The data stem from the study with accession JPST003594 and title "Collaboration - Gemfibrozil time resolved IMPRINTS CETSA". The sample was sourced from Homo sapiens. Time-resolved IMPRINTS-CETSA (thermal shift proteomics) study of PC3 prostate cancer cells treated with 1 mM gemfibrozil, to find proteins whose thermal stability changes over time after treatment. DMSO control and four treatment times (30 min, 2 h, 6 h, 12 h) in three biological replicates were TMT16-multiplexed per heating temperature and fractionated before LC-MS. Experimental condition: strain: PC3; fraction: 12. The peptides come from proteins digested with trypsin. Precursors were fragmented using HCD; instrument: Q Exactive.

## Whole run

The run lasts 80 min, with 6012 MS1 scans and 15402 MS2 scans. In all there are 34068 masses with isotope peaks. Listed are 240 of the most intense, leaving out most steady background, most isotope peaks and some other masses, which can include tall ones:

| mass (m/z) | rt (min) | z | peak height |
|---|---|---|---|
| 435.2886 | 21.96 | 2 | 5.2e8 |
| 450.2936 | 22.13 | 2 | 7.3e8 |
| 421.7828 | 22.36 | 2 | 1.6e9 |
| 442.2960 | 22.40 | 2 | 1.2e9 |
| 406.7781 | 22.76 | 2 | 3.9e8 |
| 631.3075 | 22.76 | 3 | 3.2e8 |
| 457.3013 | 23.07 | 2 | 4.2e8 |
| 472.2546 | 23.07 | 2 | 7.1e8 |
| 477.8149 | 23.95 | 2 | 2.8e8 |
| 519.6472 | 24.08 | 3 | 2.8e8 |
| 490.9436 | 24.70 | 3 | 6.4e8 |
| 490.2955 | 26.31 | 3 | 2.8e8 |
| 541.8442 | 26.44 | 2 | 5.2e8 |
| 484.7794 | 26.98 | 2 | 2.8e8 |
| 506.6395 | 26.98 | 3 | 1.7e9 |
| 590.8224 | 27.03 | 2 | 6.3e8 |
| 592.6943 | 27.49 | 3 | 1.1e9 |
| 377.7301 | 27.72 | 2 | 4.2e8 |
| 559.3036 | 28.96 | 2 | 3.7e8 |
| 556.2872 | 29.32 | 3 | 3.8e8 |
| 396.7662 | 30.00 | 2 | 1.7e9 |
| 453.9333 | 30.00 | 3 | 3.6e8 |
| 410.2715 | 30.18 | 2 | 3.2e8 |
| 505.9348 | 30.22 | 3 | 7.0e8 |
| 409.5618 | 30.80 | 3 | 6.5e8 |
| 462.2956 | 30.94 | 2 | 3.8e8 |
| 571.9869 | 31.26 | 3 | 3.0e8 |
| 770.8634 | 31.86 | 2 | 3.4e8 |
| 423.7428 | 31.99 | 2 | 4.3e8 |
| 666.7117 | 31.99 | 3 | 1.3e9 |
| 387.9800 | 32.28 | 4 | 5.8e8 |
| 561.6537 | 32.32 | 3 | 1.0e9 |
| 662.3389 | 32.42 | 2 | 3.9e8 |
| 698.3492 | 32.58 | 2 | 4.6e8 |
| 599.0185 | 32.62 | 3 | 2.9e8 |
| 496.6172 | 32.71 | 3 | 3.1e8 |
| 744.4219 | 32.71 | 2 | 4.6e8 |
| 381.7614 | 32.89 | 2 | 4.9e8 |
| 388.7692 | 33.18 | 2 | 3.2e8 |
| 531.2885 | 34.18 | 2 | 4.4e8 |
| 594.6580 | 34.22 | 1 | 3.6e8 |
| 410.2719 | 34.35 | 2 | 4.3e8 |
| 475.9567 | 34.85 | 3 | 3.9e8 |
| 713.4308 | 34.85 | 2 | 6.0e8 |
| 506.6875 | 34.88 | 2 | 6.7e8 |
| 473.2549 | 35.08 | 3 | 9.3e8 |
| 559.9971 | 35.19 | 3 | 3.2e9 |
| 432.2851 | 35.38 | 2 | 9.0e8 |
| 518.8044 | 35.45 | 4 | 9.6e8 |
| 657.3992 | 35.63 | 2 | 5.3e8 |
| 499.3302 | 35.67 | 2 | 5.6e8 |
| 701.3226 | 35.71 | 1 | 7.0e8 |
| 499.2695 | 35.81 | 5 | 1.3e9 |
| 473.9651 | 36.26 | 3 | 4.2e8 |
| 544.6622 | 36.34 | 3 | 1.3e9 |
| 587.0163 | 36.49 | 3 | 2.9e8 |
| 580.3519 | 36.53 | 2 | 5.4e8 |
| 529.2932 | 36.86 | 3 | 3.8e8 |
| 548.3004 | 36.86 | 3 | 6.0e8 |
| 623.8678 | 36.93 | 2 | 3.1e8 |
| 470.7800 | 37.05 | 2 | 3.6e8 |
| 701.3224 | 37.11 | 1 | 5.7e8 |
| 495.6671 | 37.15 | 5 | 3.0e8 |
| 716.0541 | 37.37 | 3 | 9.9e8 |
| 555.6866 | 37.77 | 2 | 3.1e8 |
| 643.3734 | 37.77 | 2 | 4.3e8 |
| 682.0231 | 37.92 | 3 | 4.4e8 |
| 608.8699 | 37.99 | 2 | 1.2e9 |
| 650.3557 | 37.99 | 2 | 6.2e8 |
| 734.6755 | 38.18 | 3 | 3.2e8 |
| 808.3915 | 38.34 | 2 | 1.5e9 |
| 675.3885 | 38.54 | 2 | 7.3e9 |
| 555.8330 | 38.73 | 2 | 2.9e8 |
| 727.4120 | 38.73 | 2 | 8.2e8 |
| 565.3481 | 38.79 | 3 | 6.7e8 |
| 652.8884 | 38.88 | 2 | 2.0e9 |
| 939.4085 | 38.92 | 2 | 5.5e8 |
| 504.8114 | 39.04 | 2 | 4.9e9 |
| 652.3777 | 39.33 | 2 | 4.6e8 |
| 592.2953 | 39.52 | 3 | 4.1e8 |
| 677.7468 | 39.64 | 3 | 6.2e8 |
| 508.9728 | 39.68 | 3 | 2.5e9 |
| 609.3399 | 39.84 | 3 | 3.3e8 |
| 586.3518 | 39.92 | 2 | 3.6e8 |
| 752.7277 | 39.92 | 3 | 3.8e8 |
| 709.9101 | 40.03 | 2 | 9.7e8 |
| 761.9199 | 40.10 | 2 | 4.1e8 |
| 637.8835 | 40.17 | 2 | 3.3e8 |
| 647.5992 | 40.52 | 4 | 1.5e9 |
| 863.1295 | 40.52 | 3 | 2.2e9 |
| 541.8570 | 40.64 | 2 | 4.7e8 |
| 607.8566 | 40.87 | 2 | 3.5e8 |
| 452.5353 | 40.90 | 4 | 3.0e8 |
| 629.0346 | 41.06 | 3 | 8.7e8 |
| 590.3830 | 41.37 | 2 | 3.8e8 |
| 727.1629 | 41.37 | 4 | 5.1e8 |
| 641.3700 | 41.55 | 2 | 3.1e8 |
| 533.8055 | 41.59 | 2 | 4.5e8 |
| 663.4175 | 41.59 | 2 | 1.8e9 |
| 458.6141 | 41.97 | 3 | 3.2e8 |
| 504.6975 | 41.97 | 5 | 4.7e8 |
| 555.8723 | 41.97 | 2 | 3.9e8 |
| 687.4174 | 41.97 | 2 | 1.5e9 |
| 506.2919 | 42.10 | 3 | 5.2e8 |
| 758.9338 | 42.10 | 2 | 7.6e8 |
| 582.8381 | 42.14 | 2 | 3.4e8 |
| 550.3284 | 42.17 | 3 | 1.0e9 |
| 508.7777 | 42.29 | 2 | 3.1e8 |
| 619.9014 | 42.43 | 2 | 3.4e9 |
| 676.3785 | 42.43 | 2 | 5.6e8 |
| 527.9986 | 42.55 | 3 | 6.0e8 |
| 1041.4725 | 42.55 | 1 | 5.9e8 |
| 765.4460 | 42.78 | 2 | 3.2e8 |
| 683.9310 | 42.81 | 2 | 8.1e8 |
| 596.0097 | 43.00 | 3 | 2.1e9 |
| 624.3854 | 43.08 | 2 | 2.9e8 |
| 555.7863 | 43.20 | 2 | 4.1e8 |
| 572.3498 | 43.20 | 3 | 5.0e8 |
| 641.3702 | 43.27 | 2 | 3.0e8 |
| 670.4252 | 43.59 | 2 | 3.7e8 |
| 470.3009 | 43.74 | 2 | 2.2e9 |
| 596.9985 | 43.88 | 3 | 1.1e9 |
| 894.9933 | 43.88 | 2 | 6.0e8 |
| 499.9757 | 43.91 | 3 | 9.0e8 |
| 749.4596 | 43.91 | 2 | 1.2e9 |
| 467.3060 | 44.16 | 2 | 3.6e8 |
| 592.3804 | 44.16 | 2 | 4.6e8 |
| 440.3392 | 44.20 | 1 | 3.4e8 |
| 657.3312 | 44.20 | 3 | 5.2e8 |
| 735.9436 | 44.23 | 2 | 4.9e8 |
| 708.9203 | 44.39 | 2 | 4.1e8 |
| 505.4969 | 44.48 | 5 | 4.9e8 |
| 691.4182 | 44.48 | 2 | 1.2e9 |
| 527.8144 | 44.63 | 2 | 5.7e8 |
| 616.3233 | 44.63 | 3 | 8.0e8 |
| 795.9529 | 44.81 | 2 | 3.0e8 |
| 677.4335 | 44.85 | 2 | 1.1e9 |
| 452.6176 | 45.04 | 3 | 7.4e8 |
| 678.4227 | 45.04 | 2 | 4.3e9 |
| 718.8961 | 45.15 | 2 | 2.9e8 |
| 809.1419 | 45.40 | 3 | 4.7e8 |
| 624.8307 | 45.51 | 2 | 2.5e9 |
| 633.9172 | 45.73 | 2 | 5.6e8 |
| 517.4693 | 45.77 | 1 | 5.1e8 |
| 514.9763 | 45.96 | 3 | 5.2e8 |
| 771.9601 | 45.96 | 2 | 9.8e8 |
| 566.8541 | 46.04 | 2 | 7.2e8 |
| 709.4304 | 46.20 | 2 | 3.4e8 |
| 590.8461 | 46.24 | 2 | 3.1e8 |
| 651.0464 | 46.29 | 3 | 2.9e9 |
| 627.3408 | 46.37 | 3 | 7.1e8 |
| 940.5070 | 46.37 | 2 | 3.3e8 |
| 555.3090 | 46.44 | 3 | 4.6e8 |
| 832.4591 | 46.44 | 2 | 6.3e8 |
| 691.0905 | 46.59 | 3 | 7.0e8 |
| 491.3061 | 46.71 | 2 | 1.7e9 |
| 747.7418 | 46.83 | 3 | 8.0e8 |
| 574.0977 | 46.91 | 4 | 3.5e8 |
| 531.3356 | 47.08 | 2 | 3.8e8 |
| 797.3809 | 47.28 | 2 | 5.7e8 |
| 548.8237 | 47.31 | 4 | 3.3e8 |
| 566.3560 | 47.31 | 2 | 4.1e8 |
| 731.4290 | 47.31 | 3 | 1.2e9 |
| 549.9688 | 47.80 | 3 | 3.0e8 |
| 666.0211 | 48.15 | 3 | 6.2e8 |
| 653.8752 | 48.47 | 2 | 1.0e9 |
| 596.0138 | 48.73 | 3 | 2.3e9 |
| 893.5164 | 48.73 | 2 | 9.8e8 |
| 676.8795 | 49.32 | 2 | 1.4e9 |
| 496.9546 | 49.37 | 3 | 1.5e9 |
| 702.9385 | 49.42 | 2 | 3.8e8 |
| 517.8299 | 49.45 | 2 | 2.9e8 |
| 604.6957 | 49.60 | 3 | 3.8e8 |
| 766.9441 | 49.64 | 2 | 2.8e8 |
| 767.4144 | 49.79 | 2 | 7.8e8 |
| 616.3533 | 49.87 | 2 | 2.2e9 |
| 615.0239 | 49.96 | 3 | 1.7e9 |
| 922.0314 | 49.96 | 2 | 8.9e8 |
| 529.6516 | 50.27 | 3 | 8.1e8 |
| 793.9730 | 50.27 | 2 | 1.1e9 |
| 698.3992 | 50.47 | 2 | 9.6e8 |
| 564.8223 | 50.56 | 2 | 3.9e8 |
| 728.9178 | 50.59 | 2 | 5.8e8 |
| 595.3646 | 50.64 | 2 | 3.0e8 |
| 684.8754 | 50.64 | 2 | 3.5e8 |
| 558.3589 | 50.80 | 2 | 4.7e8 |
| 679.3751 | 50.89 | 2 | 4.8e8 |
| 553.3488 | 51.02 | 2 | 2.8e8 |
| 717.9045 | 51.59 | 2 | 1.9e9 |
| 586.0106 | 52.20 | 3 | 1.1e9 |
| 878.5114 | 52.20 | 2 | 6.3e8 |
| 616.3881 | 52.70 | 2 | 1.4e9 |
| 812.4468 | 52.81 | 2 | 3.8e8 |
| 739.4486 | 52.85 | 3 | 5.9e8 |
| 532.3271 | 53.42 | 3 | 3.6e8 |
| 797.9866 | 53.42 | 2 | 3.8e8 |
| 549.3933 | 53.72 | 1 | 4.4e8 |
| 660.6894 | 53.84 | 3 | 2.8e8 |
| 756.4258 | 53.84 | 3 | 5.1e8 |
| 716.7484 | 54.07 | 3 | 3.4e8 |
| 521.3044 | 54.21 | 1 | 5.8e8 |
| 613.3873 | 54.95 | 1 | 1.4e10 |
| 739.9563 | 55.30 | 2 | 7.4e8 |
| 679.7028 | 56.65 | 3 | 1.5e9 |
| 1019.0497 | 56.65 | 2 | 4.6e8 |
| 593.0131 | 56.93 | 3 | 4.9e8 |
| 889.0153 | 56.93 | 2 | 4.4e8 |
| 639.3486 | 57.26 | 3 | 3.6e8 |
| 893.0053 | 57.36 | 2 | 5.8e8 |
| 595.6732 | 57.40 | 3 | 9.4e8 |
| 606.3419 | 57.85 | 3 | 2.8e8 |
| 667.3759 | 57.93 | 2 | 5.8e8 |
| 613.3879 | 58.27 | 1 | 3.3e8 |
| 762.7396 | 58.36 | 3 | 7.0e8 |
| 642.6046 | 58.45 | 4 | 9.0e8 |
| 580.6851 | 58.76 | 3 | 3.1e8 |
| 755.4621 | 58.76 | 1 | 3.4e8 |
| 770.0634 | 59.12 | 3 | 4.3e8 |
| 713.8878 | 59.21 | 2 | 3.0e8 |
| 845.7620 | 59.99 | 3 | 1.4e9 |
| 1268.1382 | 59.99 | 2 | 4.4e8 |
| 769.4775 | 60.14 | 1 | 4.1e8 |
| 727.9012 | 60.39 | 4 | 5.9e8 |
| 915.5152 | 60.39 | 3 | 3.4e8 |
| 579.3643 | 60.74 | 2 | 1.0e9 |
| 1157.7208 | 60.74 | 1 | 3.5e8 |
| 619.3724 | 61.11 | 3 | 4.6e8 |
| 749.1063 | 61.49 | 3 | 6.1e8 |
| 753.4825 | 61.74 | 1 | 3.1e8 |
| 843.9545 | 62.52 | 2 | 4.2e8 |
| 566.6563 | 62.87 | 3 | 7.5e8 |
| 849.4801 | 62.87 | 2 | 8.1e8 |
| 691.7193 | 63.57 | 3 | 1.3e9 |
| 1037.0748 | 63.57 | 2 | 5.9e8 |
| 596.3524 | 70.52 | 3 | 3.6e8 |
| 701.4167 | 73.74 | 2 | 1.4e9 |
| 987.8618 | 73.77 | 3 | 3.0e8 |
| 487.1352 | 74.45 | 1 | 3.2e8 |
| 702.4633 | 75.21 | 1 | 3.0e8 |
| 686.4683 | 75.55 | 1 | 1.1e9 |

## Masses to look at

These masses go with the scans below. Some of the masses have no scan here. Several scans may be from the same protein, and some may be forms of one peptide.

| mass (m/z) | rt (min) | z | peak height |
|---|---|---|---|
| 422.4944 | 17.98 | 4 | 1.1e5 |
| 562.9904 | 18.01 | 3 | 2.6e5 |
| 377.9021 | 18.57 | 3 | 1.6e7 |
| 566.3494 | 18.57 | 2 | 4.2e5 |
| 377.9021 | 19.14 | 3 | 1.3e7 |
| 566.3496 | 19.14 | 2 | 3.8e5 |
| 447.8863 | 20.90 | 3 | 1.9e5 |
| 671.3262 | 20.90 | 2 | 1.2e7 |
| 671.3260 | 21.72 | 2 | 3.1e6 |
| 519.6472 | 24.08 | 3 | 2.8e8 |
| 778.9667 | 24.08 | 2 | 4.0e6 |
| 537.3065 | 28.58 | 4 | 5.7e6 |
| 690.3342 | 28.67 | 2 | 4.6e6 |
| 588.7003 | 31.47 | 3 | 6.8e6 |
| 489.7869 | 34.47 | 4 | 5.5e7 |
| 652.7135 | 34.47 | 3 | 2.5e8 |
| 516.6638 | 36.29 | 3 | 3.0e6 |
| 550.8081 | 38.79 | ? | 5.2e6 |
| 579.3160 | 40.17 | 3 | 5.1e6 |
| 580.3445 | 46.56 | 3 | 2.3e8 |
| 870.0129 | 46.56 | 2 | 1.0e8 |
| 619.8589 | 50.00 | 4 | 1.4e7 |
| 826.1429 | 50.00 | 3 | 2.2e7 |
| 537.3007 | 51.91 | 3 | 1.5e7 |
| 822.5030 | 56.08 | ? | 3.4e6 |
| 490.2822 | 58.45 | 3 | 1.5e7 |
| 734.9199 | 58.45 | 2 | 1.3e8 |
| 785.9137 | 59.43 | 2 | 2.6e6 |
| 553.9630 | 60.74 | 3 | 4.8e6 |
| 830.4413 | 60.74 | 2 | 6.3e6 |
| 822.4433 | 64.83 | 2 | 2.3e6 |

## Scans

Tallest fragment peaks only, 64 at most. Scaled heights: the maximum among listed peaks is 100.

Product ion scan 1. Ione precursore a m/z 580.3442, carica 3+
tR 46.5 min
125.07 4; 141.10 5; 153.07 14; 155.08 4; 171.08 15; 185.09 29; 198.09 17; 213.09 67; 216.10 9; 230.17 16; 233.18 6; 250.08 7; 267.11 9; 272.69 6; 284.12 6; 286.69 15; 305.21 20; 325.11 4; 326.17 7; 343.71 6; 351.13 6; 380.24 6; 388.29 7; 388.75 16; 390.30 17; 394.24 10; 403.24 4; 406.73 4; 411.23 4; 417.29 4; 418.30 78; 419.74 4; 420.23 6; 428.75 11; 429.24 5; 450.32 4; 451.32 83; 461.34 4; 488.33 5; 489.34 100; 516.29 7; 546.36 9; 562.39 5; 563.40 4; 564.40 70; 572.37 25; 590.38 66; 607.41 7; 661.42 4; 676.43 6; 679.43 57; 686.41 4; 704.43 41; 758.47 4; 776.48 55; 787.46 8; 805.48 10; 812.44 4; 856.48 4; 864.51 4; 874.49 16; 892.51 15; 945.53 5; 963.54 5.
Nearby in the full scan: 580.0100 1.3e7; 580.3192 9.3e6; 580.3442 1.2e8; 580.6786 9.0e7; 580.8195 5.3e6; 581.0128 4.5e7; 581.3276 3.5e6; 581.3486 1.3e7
Interpreted peaks: PD-CO internal 185.09, TN-H2O internal 198.09, PD internal 213.09, TN internal 216.10, APD internal 284.12, cleaved tag 305.21, PDL internal 326.17, y4++ 388.75, a1 390.30, b1 418.30, y1 451.32, a2 461.34, b2 489.34, a3 562.39, y2 564.40, b3-H2O 572.37, b3 590.38, y3-H2O 661.42, a4 676.43, y3 679.43, b4-H2O 686.41, b4 704.43, y4-H2O 758.47, y4 776.48, b5-H2O 787.46, b5 805.48, a6 864.51, b6-H2O 874.49, b6 892.51, b7-H2O 945.53, b7 963.54
Possible identities:
1) (tmtpro)-LATNTSAPDLK(tmtpro) (prob. 99%)
From: Microtubule-associated protein 4 (MAP4, P27816)

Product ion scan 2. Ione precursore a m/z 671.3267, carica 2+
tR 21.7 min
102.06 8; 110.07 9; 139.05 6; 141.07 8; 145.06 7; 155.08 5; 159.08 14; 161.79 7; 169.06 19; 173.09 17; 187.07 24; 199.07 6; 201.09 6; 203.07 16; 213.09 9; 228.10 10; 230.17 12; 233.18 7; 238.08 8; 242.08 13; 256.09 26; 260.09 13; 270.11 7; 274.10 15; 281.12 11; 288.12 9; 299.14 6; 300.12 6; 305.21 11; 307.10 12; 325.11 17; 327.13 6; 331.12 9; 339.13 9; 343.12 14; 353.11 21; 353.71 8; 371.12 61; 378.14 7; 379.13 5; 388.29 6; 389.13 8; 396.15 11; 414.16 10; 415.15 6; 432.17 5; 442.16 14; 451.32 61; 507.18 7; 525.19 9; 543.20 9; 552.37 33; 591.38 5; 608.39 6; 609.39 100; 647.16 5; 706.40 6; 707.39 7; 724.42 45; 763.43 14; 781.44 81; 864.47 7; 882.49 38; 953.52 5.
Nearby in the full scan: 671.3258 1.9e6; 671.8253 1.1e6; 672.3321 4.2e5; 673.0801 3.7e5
Interpreted peaks: a1 102.06, GS internal 145.06, AT-H2O internal 155.08, a2 159.08, b2-H2O 169.06, AT internal 173.09, b2 187.07, SD internal 203.07, GSD-H2O internal 242.08, b3-H2O 256.09, GSD internal 260.09, DAT-H2O internal 270.11, b3 274.10, DAT internal 288.12, cleaved tag 305.21, GSDA internal 331.12, b4-H2O 371.12, b4 389.13, b5-H2O 442.16, y1 451.32, b6-H2O 543.20, y2 552.37, y3-H2O 591.38, y3 609.39, y4-H2O 706.40, y4-NH3 707.39, y4 724.42, y5-H2O 763.43, y5 781.44, y6-H2O 864.47, y6 882.49, y7 953.52
Possible identities:
1) EGSDATGDGTK(tmtpro) (prob. 99%)
From: Asparagine--tRNA ligase, cytoplasmic (NARS1, O43776)

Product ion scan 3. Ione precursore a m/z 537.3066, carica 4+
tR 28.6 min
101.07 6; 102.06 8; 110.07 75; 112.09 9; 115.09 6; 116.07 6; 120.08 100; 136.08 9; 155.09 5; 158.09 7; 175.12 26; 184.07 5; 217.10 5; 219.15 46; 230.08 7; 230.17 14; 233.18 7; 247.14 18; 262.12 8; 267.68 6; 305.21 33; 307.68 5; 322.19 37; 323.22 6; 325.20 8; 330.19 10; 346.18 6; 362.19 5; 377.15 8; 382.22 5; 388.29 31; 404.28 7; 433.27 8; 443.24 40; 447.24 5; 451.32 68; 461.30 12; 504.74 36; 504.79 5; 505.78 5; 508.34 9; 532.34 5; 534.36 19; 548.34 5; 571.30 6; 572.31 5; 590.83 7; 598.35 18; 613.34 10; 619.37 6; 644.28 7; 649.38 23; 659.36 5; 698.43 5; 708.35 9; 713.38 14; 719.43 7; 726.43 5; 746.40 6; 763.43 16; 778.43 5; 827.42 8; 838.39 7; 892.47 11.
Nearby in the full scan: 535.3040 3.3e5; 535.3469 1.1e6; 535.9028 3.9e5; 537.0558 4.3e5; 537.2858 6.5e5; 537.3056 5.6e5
Interpreted peaks: immonium Q 101.07, immonium E 102.06, immonium H 110.07, immonium R-NH3 112.09, y1-NH3 158.09, y1 175.12, cleaved tag 305.21, y4 346.18, b1 404.28, y5 443.24, b2 461.30, b3 548.34, y6 571.30, b4 649.38, y7 708.35, b8++ 719.43, b5 778.43, b6 892.47
Possible identities:
1) (tmtpro)-VGSTENIK(tmtpro)HQPGGGR with an M+1 precursor (prob. 99%)
From: Microtubule-associated protein 4 (MAP4, P27816)

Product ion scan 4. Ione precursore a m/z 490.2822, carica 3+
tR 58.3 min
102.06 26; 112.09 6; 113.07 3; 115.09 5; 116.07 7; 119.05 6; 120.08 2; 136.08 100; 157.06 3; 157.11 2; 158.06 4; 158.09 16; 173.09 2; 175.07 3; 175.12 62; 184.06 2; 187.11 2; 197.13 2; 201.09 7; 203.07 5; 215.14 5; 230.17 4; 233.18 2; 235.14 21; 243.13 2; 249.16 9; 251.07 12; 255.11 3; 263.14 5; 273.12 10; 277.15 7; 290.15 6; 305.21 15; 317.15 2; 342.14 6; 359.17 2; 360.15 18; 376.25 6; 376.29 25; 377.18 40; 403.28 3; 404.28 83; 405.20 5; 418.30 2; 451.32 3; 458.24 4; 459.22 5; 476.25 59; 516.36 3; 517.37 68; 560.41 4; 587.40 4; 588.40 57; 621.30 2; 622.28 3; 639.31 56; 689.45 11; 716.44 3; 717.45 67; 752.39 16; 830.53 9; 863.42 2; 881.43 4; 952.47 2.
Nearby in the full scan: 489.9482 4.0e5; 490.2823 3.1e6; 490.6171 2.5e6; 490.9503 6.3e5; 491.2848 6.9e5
Interpreted peaks: immonium E 102.06, immonium R-NH3 112.09, immonium Y 136.08, y1-H2O 157.11, y1-NH3 158.09, AE-CO internal 173.09, SD-CO internal 175.07, y1 175.12, VS internal 187.11, AE internal 201.09, SD internal 203.07, EL-CO internal 215.14, YV-CO internal 235.14, EL internal 243.13, LY-CO internal 249.16, YV internal 263.14, y2-NH3 273.12, LY internal 277.15, y2 290.15, cleaved tag 305.21, y3-H2O 359.17, y3-NH3 360.15, a1 376.29, y3 377.18, b1 404.28, y4-H2O 458.24, y4-NH3 459.22, y4 476.25, b2 517.37, a3 560.41, b3 588.40, y5-H2O 621.30, y5-NH3 622.28, y5 639.31, a4 689.45, b4 717.45, y6 752.39, b5 830.53, y7-H2O 863.42, y7 881.43, y8 952.47
Possible identities:
1) (tmtpro)-VLAELYVSDR (prob. 99%)
From: Asparagine--tRNA ligase, cytoplasmic (NARS1, O43776)

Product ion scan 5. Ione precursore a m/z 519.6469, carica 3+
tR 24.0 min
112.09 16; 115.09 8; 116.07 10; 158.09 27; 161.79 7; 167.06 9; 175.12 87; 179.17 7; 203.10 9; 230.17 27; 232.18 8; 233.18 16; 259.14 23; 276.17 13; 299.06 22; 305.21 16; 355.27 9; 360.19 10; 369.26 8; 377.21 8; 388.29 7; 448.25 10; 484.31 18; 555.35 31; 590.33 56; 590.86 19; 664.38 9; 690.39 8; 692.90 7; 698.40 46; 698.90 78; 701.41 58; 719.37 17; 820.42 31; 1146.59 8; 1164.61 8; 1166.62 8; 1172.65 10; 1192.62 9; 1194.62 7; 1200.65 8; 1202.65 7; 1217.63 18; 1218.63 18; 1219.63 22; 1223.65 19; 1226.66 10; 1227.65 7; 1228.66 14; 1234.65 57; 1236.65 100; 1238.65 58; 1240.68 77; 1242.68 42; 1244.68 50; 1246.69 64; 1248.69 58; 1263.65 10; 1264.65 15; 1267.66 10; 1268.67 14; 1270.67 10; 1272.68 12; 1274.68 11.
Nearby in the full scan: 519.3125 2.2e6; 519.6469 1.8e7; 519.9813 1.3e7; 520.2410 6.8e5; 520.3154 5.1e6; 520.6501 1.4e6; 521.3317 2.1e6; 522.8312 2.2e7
Interpreted peaks: immonium R-NH3 112.09, y1-NH3 158.09, y1 175.12, y2-NH3 259.14, y2 276.17, cleaved tag 305.21, y7++ 360.19, b1++ 369.26, y3 377.21, y4 448.25, b3++ 484.31, b5++ 555.35, y6 590.33, b6++ 590.86, y7 719.37, y8 820.42
Possible identities:
1) (tmtpro)-K(tmtpro)TEAAATTR (prob. 99%)
From: Microtubule-associated protein 4 (MAP4, P27816)

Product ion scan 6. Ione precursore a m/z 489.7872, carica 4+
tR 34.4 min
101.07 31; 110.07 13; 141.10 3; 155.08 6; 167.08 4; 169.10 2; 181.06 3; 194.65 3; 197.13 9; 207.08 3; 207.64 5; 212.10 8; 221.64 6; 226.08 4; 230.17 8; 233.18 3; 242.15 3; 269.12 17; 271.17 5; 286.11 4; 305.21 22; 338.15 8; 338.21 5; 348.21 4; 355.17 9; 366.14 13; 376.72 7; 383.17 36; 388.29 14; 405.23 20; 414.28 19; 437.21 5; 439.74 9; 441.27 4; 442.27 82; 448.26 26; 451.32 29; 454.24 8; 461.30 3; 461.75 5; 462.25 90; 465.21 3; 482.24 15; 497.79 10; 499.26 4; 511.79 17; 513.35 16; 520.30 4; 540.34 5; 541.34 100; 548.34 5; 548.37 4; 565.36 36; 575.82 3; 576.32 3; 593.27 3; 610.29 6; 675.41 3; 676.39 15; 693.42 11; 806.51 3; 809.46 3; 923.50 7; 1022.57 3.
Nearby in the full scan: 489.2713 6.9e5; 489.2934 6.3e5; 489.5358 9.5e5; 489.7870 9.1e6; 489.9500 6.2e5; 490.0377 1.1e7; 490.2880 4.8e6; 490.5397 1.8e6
Interpreted peaks: immonium Q 101.07, immonium H 110.07, PG internal 155.08, VP internal 197.13, PGG internal 212.10, b1++ 221.64, QI internal 242.15, PGGG internal 269.12, b2++ 271.17, GGGN internal 286.11, cleaved tag 305.21, b4++ 348.21, b5++ 376.72, PGGGN internal 383.17, b6++ 405.23, a1 414.28, b1 442.27, y1 451.32, b7++ 462.25, PGGGNV internal 482.24, b8++ 511.79, a2 513.35, b2 541.34, y2-NH3 548.34, y2 565.36, b9++ 575.82, b9++ iso1 576.32, y3-H2O 675.41, y3-NH3 676.39, y3 693.42, y4 806.51, b6 809.46, b7 923.50, b8 1022.57
Possible identities:
1) (tmtpro)-HVPGGGNVQIQNK(tmtpro) (prob. 99%)
From: Microtubule-associated protein 4 (MAP4, P27816)

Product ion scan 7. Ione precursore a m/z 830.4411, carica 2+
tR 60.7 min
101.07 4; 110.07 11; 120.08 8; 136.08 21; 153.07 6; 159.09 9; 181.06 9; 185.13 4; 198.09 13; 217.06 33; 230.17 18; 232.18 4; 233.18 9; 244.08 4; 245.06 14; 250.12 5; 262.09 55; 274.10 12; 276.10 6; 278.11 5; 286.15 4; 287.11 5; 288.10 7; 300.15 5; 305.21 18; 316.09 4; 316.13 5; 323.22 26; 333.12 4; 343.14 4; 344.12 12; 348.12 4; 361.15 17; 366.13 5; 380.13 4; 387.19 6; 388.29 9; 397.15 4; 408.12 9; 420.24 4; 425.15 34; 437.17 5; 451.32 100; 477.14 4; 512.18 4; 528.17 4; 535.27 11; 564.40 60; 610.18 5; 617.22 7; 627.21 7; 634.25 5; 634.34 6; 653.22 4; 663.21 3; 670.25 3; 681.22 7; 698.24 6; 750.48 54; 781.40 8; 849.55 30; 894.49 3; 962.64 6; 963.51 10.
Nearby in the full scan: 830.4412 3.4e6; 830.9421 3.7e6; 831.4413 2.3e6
Interpreted peaks: immonium Y 136.08, immonium W 159.09, AI internal 185.13, b2-CH4SO 198.09, b2-H2O 244.08, b2-NH3 245.06, NY-CO internal 250.12, b2 262.09, SDA internal 274.10, NY internal 278.11, VW internal 286.15, DAI internal 300.15, cleaved tag 305.21, YSD-H2O internal 348.12, b3-CH4SO 361.15, YSD internal 366.13, SDAI internal 387.19, a3 397.15, b3-NH3 408.12, b3 425.15, YSDA internal 437.17, y1 451.32, b4 512.18, y2 564.40, b5-NH3 610.18, b5 627.21, b6-CH4SO 634.25, a6 670.25, b6-NH3 681.22, b6 698.24, y3 750.48, y4 849.55, y5 962.64
Possible identities:
1) M(ox)NYSDAIVWLK(tmtpro) (prob. 99%)
From: Asparagine--tRNA ligase, cytoplasmic (NARS1, O43776)

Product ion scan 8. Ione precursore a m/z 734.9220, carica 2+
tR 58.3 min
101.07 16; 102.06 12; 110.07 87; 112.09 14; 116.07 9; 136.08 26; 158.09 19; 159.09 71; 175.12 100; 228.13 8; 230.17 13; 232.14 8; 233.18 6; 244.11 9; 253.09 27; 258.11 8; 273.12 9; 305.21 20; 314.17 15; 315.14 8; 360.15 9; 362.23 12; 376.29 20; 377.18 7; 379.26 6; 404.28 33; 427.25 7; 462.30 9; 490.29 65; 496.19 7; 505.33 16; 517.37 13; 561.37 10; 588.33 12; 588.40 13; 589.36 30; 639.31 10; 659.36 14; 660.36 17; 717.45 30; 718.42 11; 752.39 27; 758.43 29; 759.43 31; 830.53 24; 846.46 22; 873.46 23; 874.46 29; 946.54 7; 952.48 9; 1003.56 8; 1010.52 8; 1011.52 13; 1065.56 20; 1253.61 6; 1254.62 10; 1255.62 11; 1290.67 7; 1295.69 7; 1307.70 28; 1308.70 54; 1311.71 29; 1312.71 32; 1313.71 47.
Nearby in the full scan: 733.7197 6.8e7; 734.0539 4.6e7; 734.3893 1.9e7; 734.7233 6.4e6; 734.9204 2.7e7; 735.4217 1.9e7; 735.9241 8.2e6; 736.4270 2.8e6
Same neutral mass as scan 4, in a different charge state and at about the same time. Shared peaks include that scan's b3, b4, b5, y1, y3, y5, y6 and y8.
Interpreted peaks: immonium E 102.06, immonium R-NH3 112.09, immonium Y 136.08, y1-NH3 158.09, y1 175.12, y2-NH3 273.12, cleaved tag 305.21, LAE internal 314.17, y3-NH3 360.15, a1 376.29, y3 377.18, b1 404.28, LAEL internal 427.25, b2 517.37, b3 588.40, y5 639.31, b4 717.45, y6 752.39, b5 830.53, y8 952.48, y9 1065.56
Possible identities:
1) (tmtpro)-VLAELYVSDR (prob. 99%)
From: Asparagine--tRNA ligase, cytoplasmic (NARS1, O43776)

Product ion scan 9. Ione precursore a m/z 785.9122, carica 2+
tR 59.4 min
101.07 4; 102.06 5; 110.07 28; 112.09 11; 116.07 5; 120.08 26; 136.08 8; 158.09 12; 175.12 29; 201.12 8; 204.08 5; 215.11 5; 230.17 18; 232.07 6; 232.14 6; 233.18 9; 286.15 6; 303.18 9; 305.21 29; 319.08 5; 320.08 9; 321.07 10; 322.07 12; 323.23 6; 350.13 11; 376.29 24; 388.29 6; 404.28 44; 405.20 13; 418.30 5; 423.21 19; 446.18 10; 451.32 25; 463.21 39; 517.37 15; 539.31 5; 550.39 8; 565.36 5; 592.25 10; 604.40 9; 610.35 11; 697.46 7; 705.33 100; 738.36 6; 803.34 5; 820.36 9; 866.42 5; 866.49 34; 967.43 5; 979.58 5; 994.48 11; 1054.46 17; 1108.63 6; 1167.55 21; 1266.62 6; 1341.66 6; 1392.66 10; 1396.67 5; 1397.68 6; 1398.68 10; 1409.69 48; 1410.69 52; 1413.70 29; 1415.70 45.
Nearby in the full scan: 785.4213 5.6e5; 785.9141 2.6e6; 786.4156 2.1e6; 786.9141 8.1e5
Interpreted peaks: immonium E 102.06, immonium R-NH3 112.09, immonium F 120.08, y1-NH3 158.09, y1 175.12, LS internal 201.12, C(cam)A-CO internal 204.08, y2-NH3 215.11, C(cam)A internal 232.07, y2 232.14, y3-NH3 286.15, y3 303.18, cleaved tag 305.21, SFD internal 350.13, a1 376.29, b1 404.28, y4-NH3 446.18, y4 463.21, b2 517.37, y5 592.25, b3 604.40, y6 705.33, y7-NH3 803.34, y7 820.36, b5 866.49, y8 967.43, b6 979.58, y9 1054.46, b7 1108.63, y10 1167.55
Possible identities:
1) (tmtpro)-VLSFDIEC(cam)AGR (prob. 99%)
From: DNA polymerase delta catalytic subunit (POLD1, P28340)

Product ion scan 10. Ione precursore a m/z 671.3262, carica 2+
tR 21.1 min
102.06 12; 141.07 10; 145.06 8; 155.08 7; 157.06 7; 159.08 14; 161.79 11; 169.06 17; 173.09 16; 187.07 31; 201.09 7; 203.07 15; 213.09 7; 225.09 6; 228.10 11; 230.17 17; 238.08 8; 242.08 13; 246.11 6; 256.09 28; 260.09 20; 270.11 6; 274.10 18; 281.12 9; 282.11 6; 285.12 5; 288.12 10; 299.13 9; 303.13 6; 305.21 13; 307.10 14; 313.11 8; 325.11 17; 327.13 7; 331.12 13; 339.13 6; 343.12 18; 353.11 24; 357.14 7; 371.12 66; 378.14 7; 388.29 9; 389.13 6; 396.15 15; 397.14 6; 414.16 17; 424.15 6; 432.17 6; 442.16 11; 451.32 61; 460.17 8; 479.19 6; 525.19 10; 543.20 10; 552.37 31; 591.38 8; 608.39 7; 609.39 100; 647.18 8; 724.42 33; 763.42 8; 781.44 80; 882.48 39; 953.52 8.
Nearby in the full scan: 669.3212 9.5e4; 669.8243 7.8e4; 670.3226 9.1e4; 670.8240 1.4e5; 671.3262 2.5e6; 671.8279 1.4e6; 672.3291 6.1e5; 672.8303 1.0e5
Same precursor as scan 2. The peaks in common include that scan's b4, y1, y2, y3, y4, y5, y6 and y7.
Interpreted peaks: a1 102.06, GS internal 145.06, AT-H2O internal 155.08, a2 159.08, b2-H2O 169.06, AT internal 173.09, b2 187.07, SD internal 203.07, GSD-H2O internal 242.08, a3 246.11, b3-H2O 256.09, GSD internal 260.09, DAT-H2O internal 270.11, b3 274.10, DAT internal 288.12, cleaved tag 305.21, GSDA internal 331.12, b4-H2O 371.12, b4 389.13, a5 432.17, b5-H2O 442.16, y1 451.32, b5 460.17, b6-H2O 543.20, y2 552.37, y3-H2O 591.38, y3 609.39, y4 724.42, y5-H2O 763.42, y5 781.44, y6 882.48, y7 953.52
Possible identities:
1) EGSDATGDGTK(tmtpro) (prob. 99%)
From: Asparagine--tRNA ligase, cytoplasmic (NARS1, O43776)

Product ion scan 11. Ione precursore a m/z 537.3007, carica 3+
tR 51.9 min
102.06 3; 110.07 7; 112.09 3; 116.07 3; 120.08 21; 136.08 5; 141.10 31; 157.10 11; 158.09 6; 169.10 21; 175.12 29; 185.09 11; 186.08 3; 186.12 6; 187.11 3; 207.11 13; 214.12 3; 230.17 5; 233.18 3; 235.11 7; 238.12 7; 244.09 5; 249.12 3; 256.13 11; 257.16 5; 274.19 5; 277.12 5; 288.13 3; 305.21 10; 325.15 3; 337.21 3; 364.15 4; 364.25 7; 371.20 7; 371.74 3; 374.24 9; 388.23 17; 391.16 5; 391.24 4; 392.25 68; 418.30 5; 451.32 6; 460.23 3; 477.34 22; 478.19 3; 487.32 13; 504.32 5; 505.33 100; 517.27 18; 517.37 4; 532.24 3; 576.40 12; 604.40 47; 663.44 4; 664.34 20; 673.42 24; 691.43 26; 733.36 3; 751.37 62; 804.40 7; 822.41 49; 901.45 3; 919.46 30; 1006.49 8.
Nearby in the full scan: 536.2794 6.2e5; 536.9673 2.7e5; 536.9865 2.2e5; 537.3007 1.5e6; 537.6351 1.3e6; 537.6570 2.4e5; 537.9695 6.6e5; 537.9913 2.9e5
Interpreted peaks: immonium E 102.06, immonium R-NH3 112.09, immonium F 120.08, PA-CO internal 141.10, SP-CO internal 157.10, y1-NH3 158.09, PA internal 169.10, y1 175.12, SP internal 185.09, NV-CO internal 186.12, VS internal 187.11, SF-CO internal 207.11, NV internal 214.12, SF internal 235.11, SPA-H2O internal 238.12, EN internal 244.09, FE-CO internal 249.12, SPA internal 256.13, y2-NH3 257.16, y2 274.19, FE internal 277.12, cleaved tag 305.21, SFE internal 364.15, a1 364.25, y3-NH3 371.20, y3 388.23, FEN internal 391.16, b1 392.25, y8++ 460.23, a2 477.34, SFEN internal 478.19, b2-H2O 487.32, b2 505.33, y4 517.27, PASFE internal 532.24, a3 576.40, b3 604.40, a4 663.44, y5 664.34, b4-H2O 673.42, b4 691.43, y6-H2O 733.36, y6 751.37, y7-H2O 804.40, y7 822.41, y8-H2O 901.45, y8 919.46, y9 1006.49
Possible identities:
1) (tmtpro)-SLVSPASFENVR (prob. 99%)
From: Ras-related C3 botulinum toxin substrate 1 (RAC1, P63000) (or a close relative)

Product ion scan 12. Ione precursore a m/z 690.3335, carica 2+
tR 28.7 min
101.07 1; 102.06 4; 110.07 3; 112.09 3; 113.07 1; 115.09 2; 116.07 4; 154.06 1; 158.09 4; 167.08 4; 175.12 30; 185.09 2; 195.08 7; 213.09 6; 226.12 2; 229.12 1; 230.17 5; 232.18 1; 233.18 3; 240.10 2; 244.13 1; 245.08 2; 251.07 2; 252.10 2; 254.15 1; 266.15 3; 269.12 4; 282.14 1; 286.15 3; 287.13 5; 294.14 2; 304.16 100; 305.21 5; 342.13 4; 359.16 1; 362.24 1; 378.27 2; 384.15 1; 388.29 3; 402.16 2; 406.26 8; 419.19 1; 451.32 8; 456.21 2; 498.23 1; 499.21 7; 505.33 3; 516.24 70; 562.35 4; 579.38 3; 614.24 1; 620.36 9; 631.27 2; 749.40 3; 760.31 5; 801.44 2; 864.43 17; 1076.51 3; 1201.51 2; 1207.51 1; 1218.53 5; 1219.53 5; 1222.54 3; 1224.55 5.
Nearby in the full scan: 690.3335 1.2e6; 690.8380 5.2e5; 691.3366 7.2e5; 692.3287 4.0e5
Interpreted peaks: immonium E 102.06, immonium R-NH3 112.09, y1-NH3 158.09, y1 175.12, DP-CO internal 185.09, DP internal 213.09, DE internal 245.08, y2-H2O 286.15, y2-NH3 287.13, y2 304.16, cleaved tag 305.21, EDP internal 342.13, a1 378.27, y3-NH3 402.16, b1 406.26, y3 419.19, y4-H2O 498.23, y4-NH3 499.21, b2 505.33, y4 516.24, y5-NH3 614.24, b3 620.36, y5 631.27, b4 749.40, y6 760.31, b5 864.43, b7 1076.51
Possible identities:
1) (tmtpro)-TVDEDPDER (prob. 99%)
From: Cyclic AMP-dependent transcription factor ATF-7 (ATF7, P17544)

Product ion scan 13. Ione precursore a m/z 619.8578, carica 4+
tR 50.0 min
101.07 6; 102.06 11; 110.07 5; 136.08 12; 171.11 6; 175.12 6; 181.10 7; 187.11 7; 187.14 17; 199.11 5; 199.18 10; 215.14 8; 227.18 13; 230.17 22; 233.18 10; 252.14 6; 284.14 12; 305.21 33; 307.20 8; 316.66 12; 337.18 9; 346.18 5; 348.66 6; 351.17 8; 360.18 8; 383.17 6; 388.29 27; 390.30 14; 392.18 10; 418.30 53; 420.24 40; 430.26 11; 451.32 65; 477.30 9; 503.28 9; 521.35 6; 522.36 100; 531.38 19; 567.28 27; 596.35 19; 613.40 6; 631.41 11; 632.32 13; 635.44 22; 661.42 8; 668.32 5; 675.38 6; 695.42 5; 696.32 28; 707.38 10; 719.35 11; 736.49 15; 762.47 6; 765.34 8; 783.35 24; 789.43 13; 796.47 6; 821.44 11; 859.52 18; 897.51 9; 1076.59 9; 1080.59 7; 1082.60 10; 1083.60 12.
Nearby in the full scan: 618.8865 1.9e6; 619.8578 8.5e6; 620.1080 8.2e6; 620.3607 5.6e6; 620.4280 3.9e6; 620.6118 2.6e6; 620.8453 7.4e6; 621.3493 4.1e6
Interpreted peaks: immonium E 102.06, cleaved tag 305.21, b1 420.24, y1 451.32, b2-CH4SO 503.28, y2 522.36, b2 567.28, PTK(tmtpro)-H2O internal 613.40, PTK(tmtpro) internal 631.41, b3-CH4SO 632.32, y3 635.44, K(tmtpro)LD internal 661.42, a3 668.32, b3 696.32, b7++ 707.38, b4-CH4SO 719.35, y4 736.49, TK(tmtpro)LD internal 762.47, b4-H2O 765.34, b4 783.35, b9++ 821.44, PTK(tmtpro)LD internal 859.52
Possible identities:
1) (tmtpro)-DM(ox)ESPTK(tmtpro)LDVTLAK(tmtpro) (prob. 99%)
From: Microtubule-associated protein 4 (MAP4, P27816)

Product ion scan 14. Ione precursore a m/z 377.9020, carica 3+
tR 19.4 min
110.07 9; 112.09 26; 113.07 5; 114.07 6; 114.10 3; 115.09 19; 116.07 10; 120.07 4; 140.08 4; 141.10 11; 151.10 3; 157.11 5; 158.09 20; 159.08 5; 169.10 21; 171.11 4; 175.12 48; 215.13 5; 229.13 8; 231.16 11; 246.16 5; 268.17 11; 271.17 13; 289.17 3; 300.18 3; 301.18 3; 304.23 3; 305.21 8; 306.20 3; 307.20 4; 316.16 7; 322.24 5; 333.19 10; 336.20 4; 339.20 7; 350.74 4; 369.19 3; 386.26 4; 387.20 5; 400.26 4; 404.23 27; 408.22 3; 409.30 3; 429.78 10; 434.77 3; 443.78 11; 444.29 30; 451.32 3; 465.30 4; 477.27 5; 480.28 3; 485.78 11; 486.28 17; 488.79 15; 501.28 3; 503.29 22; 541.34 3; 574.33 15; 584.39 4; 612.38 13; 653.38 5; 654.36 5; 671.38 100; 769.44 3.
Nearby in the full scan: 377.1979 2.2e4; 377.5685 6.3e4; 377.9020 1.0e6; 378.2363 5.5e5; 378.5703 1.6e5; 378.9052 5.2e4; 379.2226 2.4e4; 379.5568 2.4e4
Interpreted peaks: immonium R-NH3 112.09, PA-CO internal 141.10, y1-H2O 157.11, y1-NH3 158.09, AS internal 159.08, PA internal 169.10, AV internal 171.11, y1 175.12, y2-NH3 229.13, b1++ 231.16, y2 246.16, PAV internal 268.17, b2-NH3++ 271.17, cleaved tag 305.21, b3-H2O++ 306.20, y3-NH3 316.16, y3 333.19, y7++ 336.20, PAVA internal 339.20, y4-NH3 387.20, b5++ 400.26, y4 404.23, b6-H2O++ 434.77, b6++ 443.78, y5 503.29, b2-NH3 541.34, y6 574.33, b3-NH3 612.38, y7-H2O 653.38, y7-NH3 654.36, y7 671.38
Possible identities:
1) (tmtpro)-RPAVASAR (prob. 99%)
From: Microtubule-associated protein 4 (MAP4, P27816)

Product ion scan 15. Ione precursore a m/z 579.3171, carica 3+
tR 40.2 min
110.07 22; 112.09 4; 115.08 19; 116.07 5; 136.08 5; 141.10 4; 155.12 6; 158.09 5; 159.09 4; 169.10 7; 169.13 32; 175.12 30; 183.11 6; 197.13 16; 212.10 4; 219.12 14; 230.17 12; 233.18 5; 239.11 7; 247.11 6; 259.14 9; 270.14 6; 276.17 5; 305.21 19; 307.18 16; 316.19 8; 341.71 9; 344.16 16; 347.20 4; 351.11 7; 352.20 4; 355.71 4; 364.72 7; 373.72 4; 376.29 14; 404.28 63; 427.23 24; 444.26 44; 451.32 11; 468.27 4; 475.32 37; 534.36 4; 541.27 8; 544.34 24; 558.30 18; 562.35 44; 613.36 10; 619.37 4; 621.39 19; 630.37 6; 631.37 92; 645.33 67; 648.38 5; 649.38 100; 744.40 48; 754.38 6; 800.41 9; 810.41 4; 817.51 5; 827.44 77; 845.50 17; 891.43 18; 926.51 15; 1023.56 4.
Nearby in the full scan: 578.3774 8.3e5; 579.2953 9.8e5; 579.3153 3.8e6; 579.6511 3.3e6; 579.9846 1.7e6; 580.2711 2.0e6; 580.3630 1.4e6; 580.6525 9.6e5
Interpreted peaks: immonium R-NH3 112.09, PA-CO internal 141.10, y1-NH3 158.09, PA internal 169.10, PV-CO internal 169.13, y1 175.12, PV internal 197.13, NP internal 212.10, VM(ox)-CO internal 219.12, VM(ox) internal 247.11, y2-NH3 259.14, PAT internal 270.14, y2 276.17, cleaved tag 305.21, PVM(ox) internal 344.16, y3 347.20, a1 376.29, b1 404.28, y4-NH3 427.23, y4 444.26, b2 475.32, a3 534.36, y5-NH3 541.27, b3-H2O 544.34, y5 558.30, b3 562.35, a4 621.39, b4-H2O 631.37, y6 645.33, b4 649.38, y7 744.40, a6 817.51, y8-CH4SO 827.44, b6 845.50, y8 891.43, y9-CH4SO 926.51, y10-CH4SO 1023.56
Possible identities:
1) (tmtpro)-VASSPVM(ox)VSNPATR (prob. 99%)
From: Host cell factor 1 (HCFC1, P51610)

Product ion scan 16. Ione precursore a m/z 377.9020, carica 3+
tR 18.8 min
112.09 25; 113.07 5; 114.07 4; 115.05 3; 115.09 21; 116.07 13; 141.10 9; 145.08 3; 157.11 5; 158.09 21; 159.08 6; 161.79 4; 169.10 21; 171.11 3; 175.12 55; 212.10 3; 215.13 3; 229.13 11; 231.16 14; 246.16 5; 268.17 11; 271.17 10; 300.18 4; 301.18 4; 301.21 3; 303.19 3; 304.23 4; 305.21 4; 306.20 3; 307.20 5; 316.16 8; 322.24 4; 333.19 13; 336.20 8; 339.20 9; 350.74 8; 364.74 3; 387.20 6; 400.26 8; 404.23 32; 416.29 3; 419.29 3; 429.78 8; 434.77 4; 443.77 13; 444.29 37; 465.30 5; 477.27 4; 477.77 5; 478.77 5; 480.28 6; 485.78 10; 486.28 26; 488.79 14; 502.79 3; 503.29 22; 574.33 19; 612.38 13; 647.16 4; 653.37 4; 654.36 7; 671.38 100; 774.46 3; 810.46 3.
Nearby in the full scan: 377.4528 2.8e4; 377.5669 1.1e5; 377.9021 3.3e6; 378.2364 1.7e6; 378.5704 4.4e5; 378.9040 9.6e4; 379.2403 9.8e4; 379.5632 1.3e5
Same precursor as scan 14. Shared peaks include that scan's y1, y2, y3, y4, y5, y6, y7 and y7++.
Interpreted peaks: immonium R-NH3 112.09, PA-CO internal 141.10, y1-H2O 157.11, y1-NH3 158.09, AS internal 159.08, PA internal 169.10, AV internal 171.11, y1 175.12, y2-NH3 229.13, b1++ 231.16, y2 246.16, PAV internal 268.17, b2-NH3++ 271.17, cleaved tag 305.21, b3-H2O++ 306.20, y3-NH3 316.16, y3 333.19, y7++ 336.20, PAVA internal 339.20, b4++ 364.74, y4-NH3 387.20, b5++ 400.26, y4 404.23, b6-H2O++ 434.77, b6++ 443.77, y5 503.29, y6 574.33, b3-NH3 612.38, y7-H2O 653.37, y7-NH3 654.36, y7 671.38
Possible identities:
1) (tmtpro)-RPAVASAR (prob. 99%)
From: Microtubule-associated protein 4 (MAP4, P27816)

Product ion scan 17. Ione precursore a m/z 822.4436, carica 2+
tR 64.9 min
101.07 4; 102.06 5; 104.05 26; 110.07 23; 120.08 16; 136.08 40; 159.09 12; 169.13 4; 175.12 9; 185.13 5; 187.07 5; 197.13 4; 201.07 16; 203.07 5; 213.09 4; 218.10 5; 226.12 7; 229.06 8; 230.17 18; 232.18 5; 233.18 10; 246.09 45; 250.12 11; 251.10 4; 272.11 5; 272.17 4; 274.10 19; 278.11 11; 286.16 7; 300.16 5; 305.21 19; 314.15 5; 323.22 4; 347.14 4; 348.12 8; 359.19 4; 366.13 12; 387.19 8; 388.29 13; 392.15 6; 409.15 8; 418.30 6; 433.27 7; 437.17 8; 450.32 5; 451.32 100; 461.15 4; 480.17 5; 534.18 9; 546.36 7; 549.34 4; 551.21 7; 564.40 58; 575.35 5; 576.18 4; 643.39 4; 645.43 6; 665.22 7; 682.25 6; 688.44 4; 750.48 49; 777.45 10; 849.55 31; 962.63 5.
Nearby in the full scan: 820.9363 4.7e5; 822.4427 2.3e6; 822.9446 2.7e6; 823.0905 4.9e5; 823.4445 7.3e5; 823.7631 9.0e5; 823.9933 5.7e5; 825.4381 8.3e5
Compared with scan 7, this peptide measures about 16.00 Da lighter. The peaks in common include that scan's y1, y2, y3, y4 and y5. Shifted by that mass: scan 7's b2 to 246.09, b3 to 409.15, b6 to 682.25.
Interpreted peaks: immonium M 104.05, immonium Y 136.08, immonium W 159.09, AI internal 185.13, DA internal 187.07, SD internal 203.07, a2 218.10, b2-NH3 229.06, b2 246.09, NY-CO internal 250.12, YS internal 251.10, SDA internal 274.10, NY internal 278.11, VW internal 286.16, DAI internal 300.16, cleaved tag 305.21, YSD-H2O internal 348.12, YSD internal 366.13, SDAI internal 387.19, b3 409.15, YSDA internal 437.17, y1 451.32, NYSD internal 480.17, y2 564.40, b6-NH3 665.22, b6 682.25, y3 750.48, y4 849.55, y5 962.63
Possible identities:
1) MNYSDAIVWLK(tmtpro) (prob. 99%)
From: Asparagine--tRNA ligase, cytoplasmic (NARS1, O43776)

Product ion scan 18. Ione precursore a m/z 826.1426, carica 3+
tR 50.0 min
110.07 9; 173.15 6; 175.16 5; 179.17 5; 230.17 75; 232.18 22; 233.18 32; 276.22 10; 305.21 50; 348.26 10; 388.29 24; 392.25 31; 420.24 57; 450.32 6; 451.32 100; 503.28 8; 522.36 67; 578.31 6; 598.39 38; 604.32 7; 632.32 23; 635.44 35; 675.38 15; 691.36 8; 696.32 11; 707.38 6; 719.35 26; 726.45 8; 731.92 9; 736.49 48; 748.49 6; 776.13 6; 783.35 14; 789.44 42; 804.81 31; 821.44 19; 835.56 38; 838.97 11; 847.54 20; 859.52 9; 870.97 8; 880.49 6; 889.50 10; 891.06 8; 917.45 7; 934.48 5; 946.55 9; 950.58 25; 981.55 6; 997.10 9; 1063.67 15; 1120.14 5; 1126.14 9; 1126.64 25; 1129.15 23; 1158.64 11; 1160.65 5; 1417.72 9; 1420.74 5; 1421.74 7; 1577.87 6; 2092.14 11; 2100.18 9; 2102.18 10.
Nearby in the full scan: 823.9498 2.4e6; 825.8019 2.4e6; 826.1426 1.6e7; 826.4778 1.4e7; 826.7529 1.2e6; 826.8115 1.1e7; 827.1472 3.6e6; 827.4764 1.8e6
The same neutral mass as scan 13, in a different charge state and at about the same time. Recurring here: scan 13's b3, b4, b7++, b9++, y1, y2, y3 and y4.
Interpreted peaks: cleaved tag 305.21, a1 392.25, b1 420.24, y1 451.32, b2-CH4SO 503.28, y2 522.36, b3-CH4SO 632.32, y3 635.44, b3 696.32, b7++ 707.38, b4-CH4SO 719.35, y4 736.49, y8++ 748.49, b4 783.35, precursor-CH4SO+++ 804.81, b9++ 821.44, y5 835.56, y10++ 847.54, PTK(tmtpro)LD internal 859.52, b10++ 870.97, y11++ 891.06, b6-CH4SO 917.45, y6 950.58, y7 1063.67, b9-CH4SO 1577.87
Possible identities:
1) (tmtpro)-DM(ox)ESPTK(tmtpro)LDVTLAK(tmtpro) (prob. 99%)
From: Microtubule-associated protein 4 (MAP4, P27816)

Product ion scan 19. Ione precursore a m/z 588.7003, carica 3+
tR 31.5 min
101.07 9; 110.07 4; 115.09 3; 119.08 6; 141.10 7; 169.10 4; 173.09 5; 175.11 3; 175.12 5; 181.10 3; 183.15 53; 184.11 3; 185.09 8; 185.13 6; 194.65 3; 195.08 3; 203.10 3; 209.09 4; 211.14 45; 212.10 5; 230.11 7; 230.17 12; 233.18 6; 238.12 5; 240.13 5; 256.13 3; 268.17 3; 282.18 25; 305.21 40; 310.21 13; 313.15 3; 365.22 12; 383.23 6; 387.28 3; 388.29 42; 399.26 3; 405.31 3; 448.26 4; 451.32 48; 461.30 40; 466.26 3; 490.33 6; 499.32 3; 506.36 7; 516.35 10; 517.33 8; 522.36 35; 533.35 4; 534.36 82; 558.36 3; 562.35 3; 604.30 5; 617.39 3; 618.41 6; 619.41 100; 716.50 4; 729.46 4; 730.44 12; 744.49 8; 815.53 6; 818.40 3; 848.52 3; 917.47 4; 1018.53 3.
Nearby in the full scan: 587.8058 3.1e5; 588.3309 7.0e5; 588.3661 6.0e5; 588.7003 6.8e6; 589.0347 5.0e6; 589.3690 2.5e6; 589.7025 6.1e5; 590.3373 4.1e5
Interpreted peaks: immonium Q 101.07, PA-CO internal 141.10, PA internal 169.10, AT internal 173.09, TT-CO internal 175.11, PL-CO internal 183.15, TT-H2O internal 185.09, LA internal 185.13, TT internal 203.10, PL internal 211.14, TQ-H2O internal 212.10, TQ internal 230.11, PLA internal 282.18, cleaved tag 305.21, y3++ 310.21, PLAT internal 383.23, b5-H2O++ 399.26, y1 451.32, a2 506.36, b2-H2O 516.35, b2-NH3 517.33, y2 522.36, b2 534.36, y3 619.41, a4 716.50, y4-H2O 729.46, y4-NH3 730.44, b4 744.49, b5 815.53, y5 848.52
Possible identities:
1) TK(tmtpro)PLATTQPAK(tmtpro) (prob. 99%)
From: Microtubule-associated protein 4 (MAP4, P27816)

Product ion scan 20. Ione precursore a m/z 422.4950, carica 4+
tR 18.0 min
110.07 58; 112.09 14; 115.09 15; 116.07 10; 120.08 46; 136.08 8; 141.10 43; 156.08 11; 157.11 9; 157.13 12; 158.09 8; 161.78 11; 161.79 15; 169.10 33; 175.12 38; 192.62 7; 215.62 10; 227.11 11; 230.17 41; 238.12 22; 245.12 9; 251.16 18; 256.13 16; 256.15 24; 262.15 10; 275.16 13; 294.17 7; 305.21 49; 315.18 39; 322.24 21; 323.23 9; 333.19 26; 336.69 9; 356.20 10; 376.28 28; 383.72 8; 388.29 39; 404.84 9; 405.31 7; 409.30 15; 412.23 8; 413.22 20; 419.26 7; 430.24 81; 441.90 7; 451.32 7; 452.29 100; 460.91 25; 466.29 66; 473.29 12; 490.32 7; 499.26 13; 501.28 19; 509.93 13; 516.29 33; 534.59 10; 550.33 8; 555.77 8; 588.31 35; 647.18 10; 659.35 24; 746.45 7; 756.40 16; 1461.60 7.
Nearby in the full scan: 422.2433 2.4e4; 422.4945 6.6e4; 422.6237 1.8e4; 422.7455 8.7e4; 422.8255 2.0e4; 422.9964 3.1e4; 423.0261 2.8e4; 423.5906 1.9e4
Interpreted peaks: immonium R-NH3 112.09, y1-H2O 157.11, b3++ 158.09, y1 175.12, y4++ 215.62, ASP-H2O internal 238.12, y2-NH3 245.12, ASP internal 256.13, y2 262.15, cleaved tag 305.21, b3 315.18, y3 333.19, b4 412.23, y4-NH3 413.22, y4 430.24, b6++ 466.29, b5 499.26, y5 501.28, b8++ 550.33, y6 588.31, y7 659.35, y8 756.40
Possible identities:
1) RASPSK(tmtpro)PASAPASR (prob. 99%)
From: Microtubule-associated protein 4 (MAP4, P27816)

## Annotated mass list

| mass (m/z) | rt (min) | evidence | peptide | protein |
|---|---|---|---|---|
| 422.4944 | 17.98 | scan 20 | RASPSK(tmtpro)PASAPASR | MAP4 |
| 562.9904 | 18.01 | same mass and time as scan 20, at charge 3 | RASPSK(tmtpro)PASAPASR | MAP4 |
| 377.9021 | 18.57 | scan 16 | (tmtpro)-RPAVASAR | MAP4 |
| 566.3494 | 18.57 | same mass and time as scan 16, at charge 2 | (tmtpro)-RPAVASAR | MAP4 |
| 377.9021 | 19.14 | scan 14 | (tmtpro)-RPAVASAR | MAP4 |
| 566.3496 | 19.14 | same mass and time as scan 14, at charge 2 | (tmtpro)-RPAVASAR | MAP4 |
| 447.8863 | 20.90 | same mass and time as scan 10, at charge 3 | EGSDATGDGTK(tmtpro) | NARS1 |
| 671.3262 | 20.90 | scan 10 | EGSDATGDGTK(tmtpro) | NARS1 |
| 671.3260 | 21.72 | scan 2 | EGSDATGDGTK(tmtpro) | NARS1 |
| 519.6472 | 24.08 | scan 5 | (tmtpro)-K(tmtpro)TEAAATTR | MAP4 |
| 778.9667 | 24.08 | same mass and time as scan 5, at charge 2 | (tmtpro)-K(tmtpro)TEAAATTR | MAP4 |
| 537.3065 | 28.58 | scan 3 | (tmtpro)-VGSTENIK(tmtpro)HQPGGGR with an M+1 precursor | MAP4 |
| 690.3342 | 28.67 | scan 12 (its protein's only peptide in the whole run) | (tmtpro)-TVDEDPDER | ATF7 (rests on one peptide) |
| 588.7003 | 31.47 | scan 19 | TK(tmtpro)PLATTQPAK(tmtpro) | MAP4 |
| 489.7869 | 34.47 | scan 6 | (tmtpro)-HVPGGGNVQIQNK(tmtpro) | MAP4 |
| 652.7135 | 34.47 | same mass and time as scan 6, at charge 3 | (tmtpro)-HVPGGGNVQIQNK(tmtpro) | MAP4 |
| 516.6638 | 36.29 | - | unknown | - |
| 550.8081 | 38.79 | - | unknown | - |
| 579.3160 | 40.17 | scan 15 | (tmtpro)-VASSPVM(ox)VSNPATR | HCFC1 |
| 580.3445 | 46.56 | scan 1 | (tmtpro)-LATNTSAPDLK(tmtpro) | MAP4 |
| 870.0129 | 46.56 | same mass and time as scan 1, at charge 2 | (tmtpro)-LATNTSAPDLK(tmtpro) | MAP4 |
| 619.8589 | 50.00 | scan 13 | (tmtpro)-DM(ox)ESPTK(tmtpro)LDVTLAK(tmtpro) | MAP4 |
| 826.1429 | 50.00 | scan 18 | (tmtpro)-DM(ox)ESPTK(tmtpro)LDVTLAK(tmtpro) | MAP4 |
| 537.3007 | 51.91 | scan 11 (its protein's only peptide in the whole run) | (tmtpro)-SLVSPASFENVR | RAC1 (or a close relative) (rests on one peptide) |
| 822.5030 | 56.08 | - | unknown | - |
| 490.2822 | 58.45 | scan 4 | (tmtpro)-VLAELYVSDR | NARS1 |
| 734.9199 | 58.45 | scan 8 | (tmtpro)-VLAELYVSDR | NARS1 |
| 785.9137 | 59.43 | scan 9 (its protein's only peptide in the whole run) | (tmtpro)-VLSFDIEC(cam)AGR | POLD1 (rests on one peptide) |
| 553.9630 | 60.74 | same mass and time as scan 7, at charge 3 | M(ox)NYSDAIVWLK(tmtpro) | NARS1 |
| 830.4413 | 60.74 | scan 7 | M(ox)NYSDAIVWLK(tmtpro) | NARS1 |
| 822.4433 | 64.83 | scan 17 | MNYSDAIVWLK(tmtpro) | NARS1 |

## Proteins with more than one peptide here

- Scans 1, 3, 5, 6, 13, 14, 16, 18, 19 and 20: 8 peptides of Microtubule-associated protein 4 (MAP4, P27816). These scans cover residues 277-290, 701-711, 755-762, 785-798, 923-933, 939-953, 959-967 and 1016-1028 of its 1152 residues.
- Scans 2, 4, 7, 8, 10 and 17: 3 peptides of Asparagine--tRNA ligase, cytoplasmic (NARS1, O43776). These scans cover residues 2-22 and 391-401 of its 548 residues.